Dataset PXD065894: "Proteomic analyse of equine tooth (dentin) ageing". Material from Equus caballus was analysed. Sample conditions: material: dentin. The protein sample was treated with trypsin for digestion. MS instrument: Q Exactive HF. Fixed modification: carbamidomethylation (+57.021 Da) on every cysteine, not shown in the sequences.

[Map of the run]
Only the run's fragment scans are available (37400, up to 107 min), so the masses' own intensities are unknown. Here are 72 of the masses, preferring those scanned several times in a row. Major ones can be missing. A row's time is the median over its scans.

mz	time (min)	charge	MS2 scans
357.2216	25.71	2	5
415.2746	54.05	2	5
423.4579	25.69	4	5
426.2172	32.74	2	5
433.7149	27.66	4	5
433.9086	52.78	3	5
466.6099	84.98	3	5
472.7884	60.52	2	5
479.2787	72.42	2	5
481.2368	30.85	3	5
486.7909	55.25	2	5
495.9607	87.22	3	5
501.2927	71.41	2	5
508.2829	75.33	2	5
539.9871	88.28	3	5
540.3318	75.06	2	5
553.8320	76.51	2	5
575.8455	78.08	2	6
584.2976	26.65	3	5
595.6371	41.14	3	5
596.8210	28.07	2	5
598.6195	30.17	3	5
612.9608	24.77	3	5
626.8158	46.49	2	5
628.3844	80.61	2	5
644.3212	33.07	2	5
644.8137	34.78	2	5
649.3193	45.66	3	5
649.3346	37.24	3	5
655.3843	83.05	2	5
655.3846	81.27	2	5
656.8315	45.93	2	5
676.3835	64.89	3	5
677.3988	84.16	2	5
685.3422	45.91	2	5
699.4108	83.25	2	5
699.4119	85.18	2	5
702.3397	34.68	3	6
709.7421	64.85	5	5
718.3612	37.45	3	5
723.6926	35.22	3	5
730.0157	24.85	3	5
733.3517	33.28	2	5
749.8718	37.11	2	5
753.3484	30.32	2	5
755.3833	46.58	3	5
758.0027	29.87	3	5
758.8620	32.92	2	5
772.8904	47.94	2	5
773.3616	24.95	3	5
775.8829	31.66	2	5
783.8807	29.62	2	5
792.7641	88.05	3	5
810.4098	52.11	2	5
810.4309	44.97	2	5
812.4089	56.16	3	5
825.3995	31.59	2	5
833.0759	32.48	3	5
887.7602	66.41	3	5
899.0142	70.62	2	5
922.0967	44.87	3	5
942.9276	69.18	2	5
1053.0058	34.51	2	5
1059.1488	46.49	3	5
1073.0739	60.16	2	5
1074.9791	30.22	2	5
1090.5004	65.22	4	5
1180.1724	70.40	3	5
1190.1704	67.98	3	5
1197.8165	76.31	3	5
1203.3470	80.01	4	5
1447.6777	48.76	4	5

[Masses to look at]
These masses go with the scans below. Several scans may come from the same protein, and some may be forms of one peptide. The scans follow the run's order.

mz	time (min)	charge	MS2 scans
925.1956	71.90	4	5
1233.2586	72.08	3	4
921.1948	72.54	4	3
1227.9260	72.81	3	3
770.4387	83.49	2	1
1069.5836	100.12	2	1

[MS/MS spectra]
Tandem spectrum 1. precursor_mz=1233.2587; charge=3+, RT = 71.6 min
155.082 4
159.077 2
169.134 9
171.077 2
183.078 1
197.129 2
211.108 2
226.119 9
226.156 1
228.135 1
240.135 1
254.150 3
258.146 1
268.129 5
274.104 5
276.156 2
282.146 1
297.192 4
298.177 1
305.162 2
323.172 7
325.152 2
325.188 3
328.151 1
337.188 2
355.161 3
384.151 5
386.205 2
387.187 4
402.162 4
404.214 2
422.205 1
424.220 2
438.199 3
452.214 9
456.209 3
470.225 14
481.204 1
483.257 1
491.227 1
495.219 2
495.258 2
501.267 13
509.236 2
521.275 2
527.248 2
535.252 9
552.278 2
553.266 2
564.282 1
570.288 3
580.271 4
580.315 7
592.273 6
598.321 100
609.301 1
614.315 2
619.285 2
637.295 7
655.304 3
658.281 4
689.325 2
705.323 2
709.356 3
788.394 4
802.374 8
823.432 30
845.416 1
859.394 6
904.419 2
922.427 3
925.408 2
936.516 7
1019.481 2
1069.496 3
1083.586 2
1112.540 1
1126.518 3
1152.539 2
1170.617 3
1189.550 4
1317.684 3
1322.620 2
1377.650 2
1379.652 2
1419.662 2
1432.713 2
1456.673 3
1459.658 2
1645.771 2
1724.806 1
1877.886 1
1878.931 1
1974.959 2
Best hit: TGDAGPVGPP(ox)GPP(ox)GPP(ox)GP(ox)PGPPSGGFDFSFLPQPPQEK - 0.30; else TGDAGPVGPP(ox)GPP(ox)GP(ox)PGPP(ox)GPPSGGFDFSFLPQPPQEK - 0.30
Protein: Collagen type I alpha 1 chain (COL1A1, A0A9L0RB71), if the peptide is right
Identified fragments, taking the likeliest candidate: internal-GP (155.082) | b2 (159.077) | internal-PV-CO (169.134) | internal-P(ox)G (171.077) | internal-PV (197.129) | internal-PP(ox) (211.108) | internal-PQ (226.119) | internal-GPV (254.150) | y2-H2O (258.146) | internal-GPP(ox) (268.129) | b3 (274.104) | y2 (276.156) | internal-PPS (282.146) | internal-PQP (323.172) | internal-GPP(ox)G (325.152) | internal-AGPV (325.188) | internal-PQE (355.161) | b5-H2O (384.151) | y3-H2O (386.205) | y3-NH3 (387.187) | b5 (402.162) | y3 (404.214) | internal-P(ox)GPP(ox)G (438.199) | internal-PPQE (452.214) | b6-H2O (481.204) | y4-H2O (483.257) | internal-FSFL (495.258) | y4 (501.267) | internal-PVGPP(ox)G (521.275) | internal-PP(ox)GPP(ox)G (535.252) | b7-H2O (580.271) | y5-H2O (580.315) | y5 (598.321) | b8-H2O (637.295) | b8 (655.304) | y6-NH3 (709.356) | y7 (823.432) | b11-H2O (904.419) | b11 (922.427) | y8 (936.516) | b12 (1019.481) | y9 (1083.586) | y21-H2O(2+) (1112.540) | y10 (1170.617) | b14 (1189.550) | y11 (1317.684) | y27-H2O(2+) (1379.652) | y12 (1432.713) | b17 (1456.673) | y18 (1974.959)

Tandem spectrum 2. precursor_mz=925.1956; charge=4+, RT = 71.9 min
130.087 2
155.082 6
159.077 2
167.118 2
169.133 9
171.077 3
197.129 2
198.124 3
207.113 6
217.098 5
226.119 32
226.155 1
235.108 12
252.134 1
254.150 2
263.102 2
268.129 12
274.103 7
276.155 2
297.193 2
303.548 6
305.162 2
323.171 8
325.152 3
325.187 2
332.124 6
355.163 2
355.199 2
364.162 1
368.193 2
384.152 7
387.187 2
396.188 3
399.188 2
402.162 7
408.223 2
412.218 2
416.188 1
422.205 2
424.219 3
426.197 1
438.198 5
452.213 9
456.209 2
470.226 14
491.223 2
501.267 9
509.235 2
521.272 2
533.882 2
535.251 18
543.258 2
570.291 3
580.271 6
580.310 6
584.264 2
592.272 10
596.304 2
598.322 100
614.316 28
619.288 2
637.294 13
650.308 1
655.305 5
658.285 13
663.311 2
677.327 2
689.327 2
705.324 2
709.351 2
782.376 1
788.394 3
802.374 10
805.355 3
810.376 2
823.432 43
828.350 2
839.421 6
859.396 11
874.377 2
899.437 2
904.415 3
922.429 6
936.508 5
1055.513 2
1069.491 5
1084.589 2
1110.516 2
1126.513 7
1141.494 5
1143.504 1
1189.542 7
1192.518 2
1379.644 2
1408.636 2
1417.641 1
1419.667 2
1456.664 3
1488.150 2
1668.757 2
Best hit: TGDAGPVGPP(ox)GP(ox)PGP(ox)PGP(ox)PGPPSGGFDFSFLPQPPQEK - 0.05; else TGDAGPVGP(ox)PGPP(ox)GP(ox)PGP(ox)PGPPSGGFDFSFLPQPPQEK - 0.05; else TGDAGPVGP(ox)PGP(ox)PGPP(ox)GP(ox)PGPPSGGFDFSFLPQPPQEK - 0.05; else TGDAGPVGP(ox)PGP(ox)PGP(ox)PGPP(ox)GPPSGGFDFSFLPQPPQEK - 0.05
Protein: Collagen type I alpha 1 chain (COL1A1, A0A9L0RB71), if the peptide is right
Identified fragments, taking the likeliest candidate: y1-NH3 (130.087) | internal-GP (155.082) | b2 (159.077) | internal-PV-CO (169.133) | internal-P(ox)G (171.077) | internal-PV (197.129) | internal-PQ-CO (198.124) | internal-FS-CO (207.113) | internal-FS-H2O (217.098) | internal-PQ (226.119) | internal-FS (235.108) | internal-PGP (252.134) | internal-GPV (254.150) | internal-FD (263.102) | internal-GPP(ox) (268.129) | b3 (274.103) | y2 (276.155) | internal-PQP (323.171) | internal-GPP(ox)G (325.152) | internal-AGPV (325.187) | internal-PQE (355.163) | b5-H2O (384.152) | y3-NH3 (387.187) | internal-PPSGG (396.188) | b5 (402.162) | y7(2+) (412.218) | internal-PGP(ox)PG (422.205) | internal-P(ox)GP(ox)PG (438.198) | internal-PPQE (452.213) | y4 (501.267) | internal-PVGPP(ox)G (521.272) | internal-PP(ox)GP(ox)PG (535.251) | internal-PPSGGF (543.258) | b7-H2O (580.271) | y5-H2O (580.310) | y5 (598.322) | b8-H2O (637.294) | b8 (655.305) | internal-PQPPQE (677.327) | y6-NH3 (709.351) | y7 (823.432) | b11-H2O (904.415) | b11 (922.429) | y8 (936.508) | b14 (1189.542) | b17 (1456.664)

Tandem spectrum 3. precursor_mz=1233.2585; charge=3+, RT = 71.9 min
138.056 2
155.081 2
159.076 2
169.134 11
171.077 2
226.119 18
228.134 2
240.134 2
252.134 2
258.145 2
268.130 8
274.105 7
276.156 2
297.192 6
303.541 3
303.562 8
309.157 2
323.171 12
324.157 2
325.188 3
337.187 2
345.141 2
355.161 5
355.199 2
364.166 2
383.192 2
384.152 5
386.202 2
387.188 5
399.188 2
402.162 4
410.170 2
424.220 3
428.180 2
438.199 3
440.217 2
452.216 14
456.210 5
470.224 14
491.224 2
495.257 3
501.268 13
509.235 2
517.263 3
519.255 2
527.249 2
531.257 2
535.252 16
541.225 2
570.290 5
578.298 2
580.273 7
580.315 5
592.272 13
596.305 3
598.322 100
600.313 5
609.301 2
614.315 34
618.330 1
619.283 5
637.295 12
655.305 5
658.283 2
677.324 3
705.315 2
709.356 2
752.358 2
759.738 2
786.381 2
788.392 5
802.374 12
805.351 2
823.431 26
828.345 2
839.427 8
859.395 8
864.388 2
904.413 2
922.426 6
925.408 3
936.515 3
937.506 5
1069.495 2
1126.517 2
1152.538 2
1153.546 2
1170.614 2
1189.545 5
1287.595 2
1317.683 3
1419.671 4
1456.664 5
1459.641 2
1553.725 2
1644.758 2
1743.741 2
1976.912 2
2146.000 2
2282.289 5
Best hit: TGDAGPVGPP(ox)GPP(ox)GP(ox)PGPP(ox)GPPSGGFDFSFLPQPPQEK - 0.20; else TGDAGPVGPP(ox)GP(ox)PGPP(ox)GPP(ox)GPPSGGFDFSFLPQPPQEK - 0.20
Protein: Collagen type I alpha 1 chain (COL1A1, A0A9L0RB71), if the peptide is right
Identified fragments, taking the likeliest candidate: internal-GP (155.081) | b2 (159.076) | internal-P(ox)G (171.077) | internal-PQ (226.119) | internal-PGP (252.134) | y2-H2O (258.145) | internal-GPP(ox) (268.130) | b3 (274.105) | y2 (276.156) | internal-PQP (323.171) | internal-AGPV (325.188) | b4 (345.141) | internal-PQE (355.161) | b5-H2O (384.152) | y3-H2O (386.202) | y3-NH3 (387.188) | b5 (402.162) | internal-FDF (410.170) | internal-P(ox)GPP(ox)G (438.199) | internal-PPQE (452.216) | internal-FSFL (495.257) | y4 (501.268) | internal-P(ox)GPPSG (509.235) | internal-PGPP(ox)GP (519.255) | internal-PP(ox)GPP(ox)G (535.252) | b7-H2O (580.273) | y5 (598.322) | b8-H2O (637.295) | b8 (655.305) | internal-PQPPQE (677.324) | y6-NH3 (709.356) | b9 (752.358) | y7 (823.431) | b11-H2O (904.413) | b11 (922.426) | y8 (936.515) | y10 (1170.614) | b14 (1189.545) | y11 (1317.683) | b17 (1456.664) | b18 (1553.725)

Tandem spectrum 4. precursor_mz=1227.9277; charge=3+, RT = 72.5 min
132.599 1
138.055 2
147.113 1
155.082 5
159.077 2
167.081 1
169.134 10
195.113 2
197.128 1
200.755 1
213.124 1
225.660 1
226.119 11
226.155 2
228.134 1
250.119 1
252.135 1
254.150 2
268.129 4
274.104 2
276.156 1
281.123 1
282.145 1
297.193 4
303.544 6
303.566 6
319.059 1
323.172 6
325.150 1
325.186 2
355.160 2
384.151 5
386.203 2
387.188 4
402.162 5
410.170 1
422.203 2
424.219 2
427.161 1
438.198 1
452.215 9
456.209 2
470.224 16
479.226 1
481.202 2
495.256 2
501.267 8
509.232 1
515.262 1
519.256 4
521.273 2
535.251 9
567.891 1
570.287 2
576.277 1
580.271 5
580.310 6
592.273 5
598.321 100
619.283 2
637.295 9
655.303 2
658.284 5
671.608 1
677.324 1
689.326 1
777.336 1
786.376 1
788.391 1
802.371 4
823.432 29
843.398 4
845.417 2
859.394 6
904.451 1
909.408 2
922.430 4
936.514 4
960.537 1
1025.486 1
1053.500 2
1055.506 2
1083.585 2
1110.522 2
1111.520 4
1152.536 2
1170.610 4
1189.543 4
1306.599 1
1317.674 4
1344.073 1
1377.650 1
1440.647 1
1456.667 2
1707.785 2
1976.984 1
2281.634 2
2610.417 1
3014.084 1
Best hit: TGDAGPVGPP(ox)GP(ox)PGP(ox)PGPPGPPSGGFDFSFLPQPPQEK - 0.10; else TGDAGPVGP(ox)PGPP(ox)GP(ox)PGPPGPPSGGFDFSFLPQPPQEK - 0.10; else TGDAGPVGP(ox)PGP(ox)PGPP(ox)GPPGPPSGGFDFSFLPQPPQEK - 0.10
Protein: Collagen type I alpha 1 chain (COL1A1, A0A9L0RB71), if the peptide is right
Identified fragments, taking the likeliest candidate: y1 (147.113) | internal-GP (155.082) | b2 (159.077) | internal-PV-CO (169.134) | internal-PP (195.113) | internal-PV (197.128) | internal-PQ (226.119) | internal-PGP (252.135) | internal-GPV (254.150) | internal-GPP(ox) (268.129) | b3 (274.104) | y2 (276.156) | internal-PPS (282.145) | internal-PQP (323.172) | internal-GPP(ox)G (325.150) | internal-AGPV (325.186) | internal-PQE (355.160) | b5-H2O (384.151) | y3-H2O (386.203) | y3-NH3 (387.188) | b5 (402.162) | internal-FDF (410.170) | internal-PGP(ox)PG (422.203) | internal-P(ox)GP(ox)PG (438.198) | internal-PPQE (452.215) | b6-H2O (481.202) | y4 (501.267) | internal-PGP(ox)PGP (519.256) | internal-PVGPP(ox)G (521.273) | internal-PP(ox)GP(ox)PG (535.251) | b7-H2O (580.271) | y5-H2O (580.310) | y5 (598.321) | b8-H2O (637.295) | b8 (655.303) | internal-PQPPQE (677.324) | y7 (823.432) | b11 (922.430) | y8 (936.514) | y9 (1083.585) | y10 (1170.610) | b14 (1189.543) | y11 (1317.674) | b17 (1456.667) | b20 (1707.785)

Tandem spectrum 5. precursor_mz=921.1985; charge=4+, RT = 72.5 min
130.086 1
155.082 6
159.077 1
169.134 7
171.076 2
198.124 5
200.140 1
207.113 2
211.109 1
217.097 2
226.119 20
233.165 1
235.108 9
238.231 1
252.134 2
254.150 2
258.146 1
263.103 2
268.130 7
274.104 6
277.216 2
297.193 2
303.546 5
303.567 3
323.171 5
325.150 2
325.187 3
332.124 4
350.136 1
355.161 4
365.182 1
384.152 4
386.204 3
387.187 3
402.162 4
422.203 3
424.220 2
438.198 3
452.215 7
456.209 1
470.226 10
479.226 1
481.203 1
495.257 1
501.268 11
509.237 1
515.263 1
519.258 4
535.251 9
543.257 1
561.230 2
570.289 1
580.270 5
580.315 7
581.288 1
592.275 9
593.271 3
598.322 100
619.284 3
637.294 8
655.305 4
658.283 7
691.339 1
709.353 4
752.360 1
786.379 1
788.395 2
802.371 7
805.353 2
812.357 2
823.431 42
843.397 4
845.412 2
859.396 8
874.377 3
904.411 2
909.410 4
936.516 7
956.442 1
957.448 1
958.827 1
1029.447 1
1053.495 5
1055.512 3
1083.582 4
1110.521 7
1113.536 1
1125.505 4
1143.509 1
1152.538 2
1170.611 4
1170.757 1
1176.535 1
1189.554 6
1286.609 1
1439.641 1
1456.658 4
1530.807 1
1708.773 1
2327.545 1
Best hit: TGDAGPVGPP(ox)GPP(ox)GPP(ox)GPPGPPSGGFDFSFLPQPPQEK - 0.30
Protein: Collagen type I alpha 1 chain (COL1A1, A0A9L0RB71), if the peptide is right
Identified fragments: y1-NH3 (130.086) | internal-GP (155.082) | b2 (159.077) | internal-P(ox)G (171.076) | internal-PQ-CO (198.124) | internal-FS-CO (207.113) | internal-PP(ox) (211.109) | internal-FS-H2O (217.097) | internal-PQ (226.119) | internal-FS (235.108) | internal-GPP (252.134) | internal-GPV (254.150) | y2-H2O (258.146) | internal-FD (263.103) | internal-GPP(ox) (268.130) | b3 (274.104) | internal-PQP (323.171) | internal-GPP(ox)G (325.150) | internal-AGPV (325.187) | internal-DFS-H2O (332.124) | internal-DFS (350.136) | internal-PQE (355.161) | internal-PP(ox)GP (365.182) | b5-H2O (384.152) | y3-H2O (386.204) | y3-NH3 (387.187) | b5 (402.162) | internal-P(ox)GPPG (422.203) | internal-P(ox)GPP(ox)G (438.198) | internal-PPQE (452.215) | b6-H2O (481.203) | internal-FSFL (495.257) | y4 (501.268) | internal-PP(ox)GPPG (519.258) | internal-PP(ox)GPP(ox)G (535.251) | internal-PPSGGF (543.257) | internal-PSGGFD (561.230) | b7-H2O (580.270) | y5-H2O (580.315) | y5-NH3 (581.288) | y5 (598.322) | b8-H2O (637.294) | b8 (655.305) | y6-NH3 (709.353) | b9 (752.360) | y7 (823.431) | b11-H2O (904.411) | y8 (936.516) | y9 (1083.582) | y21(2+) (1113.536) | y10 (1170.611) | b14 (1189.554) | b15 (1286.609) | b17 (1456.658)

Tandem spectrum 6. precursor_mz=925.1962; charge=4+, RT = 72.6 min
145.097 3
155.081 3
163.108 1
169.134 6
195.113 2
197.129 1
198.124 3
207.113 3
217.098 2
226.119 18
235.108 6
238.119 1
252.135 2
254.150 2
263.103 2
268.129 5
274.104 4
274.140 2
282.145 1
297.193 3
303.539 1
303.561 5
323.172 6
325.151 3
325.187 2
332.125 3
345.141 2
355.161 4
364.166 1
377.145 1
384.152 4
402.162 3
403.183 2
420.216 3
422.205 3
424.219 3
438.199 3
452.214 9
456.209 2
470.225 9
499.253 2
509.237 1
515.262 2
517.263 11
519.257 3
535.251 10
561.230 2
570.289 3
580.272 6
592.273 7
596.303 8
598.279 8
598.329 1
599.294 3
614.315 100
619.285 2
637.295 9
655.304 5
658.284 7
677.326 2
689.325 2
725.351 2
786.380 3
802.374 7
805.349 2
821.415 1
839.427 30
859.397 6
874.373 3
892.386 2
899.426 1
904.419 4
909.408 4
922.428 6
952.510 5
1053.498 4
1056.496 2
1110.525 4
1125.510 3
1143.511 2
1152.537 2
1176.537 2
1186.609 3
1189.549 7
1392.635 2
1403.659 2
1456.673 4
Best hit: TGDAGPVGPP(ox)GP(ox)PGP(ox)PGPPGPPSGGFDFSFLPQPP(ox)QEK - 0.10; else TGDAGPVGP(ox)PGPP(ox)GP(ox)PGPPGPPSGGFDFSFLPQPP(ox)QEK - 0.10; else TGDAGPVGP(ox)PGP(ox)PGPP(ox)GPPGPPSGGFDFSFLPQPP(ox)QEK - 0.10
Protein: Collagen type I alpha 1 chain (COL1A1, A0A9L0RB71), if the peptide is right
Identified fragments, taking the likeliest candidate: internal-GP (155.081) | internal-PV-CO (169.134) | internal-PP (195.113) | internal-PV (197.129) | internal-PQ-CO (198.124) | internal-FS-CO (207.113) | internal-FS-H2O (217.098) | internal-PQ (226.119) | internal-FS (235.108) | internal-PGP (252.135) | internal-GPV (254.150) | internal-FD (263.103) | internal-GPP(ox) (268.129) | b3 (274.104) | internal-PPS (282.145) | internal-PQP (323.172) | internal-GPP(ox)G (325.151) | internal-AGPV (325.187) | b4 (345.141) | internal-GGFD (377.145) | b5-H2O (384.152) | b5 (402.162) | y7(2+) (420.216) | internal-PGP(ox)PG (422.205) | internal-P(ox)GP(ox)PG (438.199) | y4-H2O (499.253) | y4 (517.263) | internal-PGP(ox)PGP (519.257) | internal-PP(ox)GP(ox)PG (535.251) | internal-PSGGFD (561.230) | a7 (570.289) | b7-H2O (580.272) | y5-H2O (596.303) | b7 (598.279) | y5 (614.315) | b8-H2O (637.295) | b8 (655.304) | y6-NH3 (725.351) | y7-H2O (821.415) | y7 (839.427) | b11-H2O (904.419) | b11 (922.428) | y8 (952.510) | y10 (1186.609) | b14 (1189.549) | b17 (1456.673)

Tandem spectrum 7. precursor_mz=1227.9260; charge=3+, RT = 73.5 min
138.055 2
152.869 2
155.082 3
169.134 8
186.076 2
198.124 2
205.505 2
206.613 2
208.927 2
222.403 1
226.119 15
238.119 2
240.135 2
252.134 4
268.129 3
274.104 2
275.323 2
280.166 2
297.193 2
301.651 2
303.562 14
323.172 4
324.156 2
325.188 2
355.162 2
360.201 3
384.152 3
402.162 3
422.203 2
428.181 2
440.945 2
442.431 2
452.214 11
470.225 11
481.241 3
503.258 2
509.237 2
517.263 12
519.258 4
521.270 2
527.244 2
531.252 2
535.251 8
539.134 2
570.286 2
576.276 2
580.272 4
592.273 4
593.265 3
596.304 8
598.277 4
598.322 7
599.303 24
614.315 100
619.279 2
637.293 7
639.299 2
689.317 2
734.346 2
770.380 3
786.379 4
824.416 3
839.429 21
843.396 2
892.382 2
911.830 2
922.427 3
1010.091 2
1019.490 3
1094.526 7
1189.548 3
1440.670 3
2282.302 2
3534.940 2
Best hit: TGDAGPVGPP(ox)GPP(ox)GPPGPPGPPSGGFDFSFLPQPP(ox)QEK - 0.40
Protein: Collagen type I alpha 1 chain (COL1A1, A0A9L0RB71), if the peptide is right
Identified fragments: internal-GP (155.082) | internal-PQ-CO (198.124) | internal-PQ (226.119) | internal-GPP (252.134) | internal-GPP(ox) (268.129) | b3 (274.104) | internal-PQP (323.172) | internal-AGPV (325.188) | b5-H2O (384.152) | b5 (402.162) | internal-P(ox)GPPG (422.203) | y4 (517.263) | internal-PP(ox)GPPG (519.258) | internal-PVGPP(ox)G (521.270) | internal-PP(ox)GPP(ox)G (535.251) | b7-H2O (580.272) | y5-H2O (596.304) | y5 (614.315) | b8-H2O (637.293) | b9-H2O (734.346) | y7 (839.429) | b11 (922.427) | b14 (1189.548) | b17 (1440.670)

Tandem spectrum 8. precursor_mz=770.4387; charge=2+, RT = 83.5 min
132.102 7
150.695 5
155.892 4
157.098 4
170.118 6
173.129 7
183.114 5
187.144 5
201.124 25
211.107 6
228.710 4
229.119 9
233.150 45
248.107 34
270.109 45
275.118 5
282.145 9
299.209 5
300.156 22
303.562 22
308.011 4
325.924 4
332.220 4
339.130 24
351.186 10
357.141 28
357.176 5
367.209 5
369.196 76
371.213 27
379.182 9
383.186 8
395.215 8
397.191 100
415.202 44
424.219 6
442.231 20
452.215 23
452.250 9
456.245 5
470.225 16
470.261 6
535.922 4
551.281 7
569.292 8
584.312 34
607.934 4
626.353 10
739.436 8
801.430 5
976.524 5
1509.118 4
Best hit: EVALGVGIPGDSIVTL - 0.99
Protein: Protein AMBP (AMBP, A0A5F5PEG5)
Identified fragments: y1 (132.102) | a2 (201.124) | b2-H2O (211.107) | b2 (229.119) | y2 (233.150) | internal-PGD (270.109) | b3-H2O (282.145) | b3 (300.156) | y3 (332.220) | internal-PGDS (357.141) | b5-H2O (452.250) | internal-PGDSI (470.225) | b5 (470.261) | internal-PGDSIV (569.292) | b7 (626.353) | b8 (739.436) | y8 (801.430)

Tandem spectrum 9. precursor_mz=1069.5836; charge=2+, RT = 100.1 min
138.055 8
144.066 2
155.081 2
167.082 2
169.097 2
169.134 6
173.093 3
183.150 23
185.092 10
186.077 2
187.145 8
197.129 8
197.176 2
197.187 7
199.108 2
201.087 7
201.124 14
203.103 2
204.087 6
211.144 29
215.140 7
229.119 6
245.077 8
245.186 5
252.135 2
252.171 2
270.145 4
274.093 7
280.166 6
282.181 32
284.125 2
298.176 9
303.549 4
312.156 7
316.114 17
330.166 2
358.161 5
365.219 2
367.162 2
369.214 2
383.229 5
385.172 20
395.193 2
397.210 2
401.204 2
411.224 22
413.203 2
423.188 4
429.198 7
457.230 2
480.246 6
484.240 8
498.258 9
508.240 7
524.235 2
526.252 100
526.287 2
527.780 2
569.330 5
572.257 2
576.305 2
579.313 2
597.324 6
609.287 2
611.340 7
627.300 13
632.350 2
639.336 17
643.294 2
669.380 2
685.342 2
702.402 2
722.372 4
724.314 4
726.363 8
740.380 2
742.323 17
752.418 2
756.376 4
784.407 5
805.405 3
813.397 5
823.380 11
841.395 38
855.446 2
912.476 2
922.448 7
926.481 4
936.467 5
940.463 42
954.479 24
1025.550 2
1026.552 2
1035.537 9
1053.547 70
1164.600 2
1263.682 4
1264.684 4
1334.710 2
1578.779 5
Best hit: VPTADLEDVLPLAEDITTIL - 0.99
Protein: Vitamin D-binding protein (GC, F6T0P6)
Identified fragments: a2 (169.134) | b2 (197.129) | y2 (245.186) | internal-PTA-H2O (252.135) | internal-PTA (270.145) | b3-H2O (280.166) | internal-PLA (282.181) | b3 (298.176) | internal-DIT-H2O (312.156) | internal-AED (316.114) | internal-DIT (330.166) | internal-DLE (358.161) | b4 (369.214) | internal-PTAD (385.172) | internal-TADL (401.204) | internal-PLAE (411.224) | internal-ADLE (429.198) | internal-LEDV (457.230) | b5 (484.240) | internal-PTADL (498.258) | internal-PLAED (526.252) | a6 (569.330) | b6-H2O (579.313) | b6 (597.324) | internal-PTADLE (627.300) | internal-PLAEDI (639.336) | b7 (726.363) | a8 (813.397) | b8-H2O (823.380) | b8 (841.395) | b9-H2O (922.448) | b9 (940.463) | a10 (1025.550) | a10+i (1026.552) | b10-H2O (1035.537) | b10 (1053.547) | b12 (1263.682) | b12+i (1264.684) | b13 (1334.710) | b15 (1578.779)

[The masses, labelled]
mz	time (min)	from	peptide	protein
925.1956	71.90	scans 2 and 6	TGDAGPVGPP(ox)GP(ox)PGP(ox)PGPPGPPSGGFDFSFLPQPP(ox)QEK (only a guess)	COL1A1, if the peptide is right
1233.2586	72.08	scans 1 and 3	TGDAGPVGPP(ox)GPP(ox)GPP(ox)GP(ox)PGPPSGGFDFSFLPQPPQEK (only a guess)	COL1A1, if the peptide is right
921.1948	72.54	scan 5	TGDAGPVGPP(ox)GPP(ox)GPP(ox)GPPGPPSGGFDFSFLPQPPQEK (only a guess)	COL1A1, if the peptide is right
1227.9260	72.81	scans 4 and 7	TGDAGPVGPP(ox)GPP(ox)GPPGPPGPPSGGFDFSFLPQPP(ox)QEK (only a guess)	COL1A1, if the peptide is right
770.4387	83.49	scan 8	EVALGVGIPGDSIVTL	AMBP
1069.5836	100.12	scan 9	VPTADLEDVLPLAEDITTIL	Vitamin D-binding protein (F6T0P6)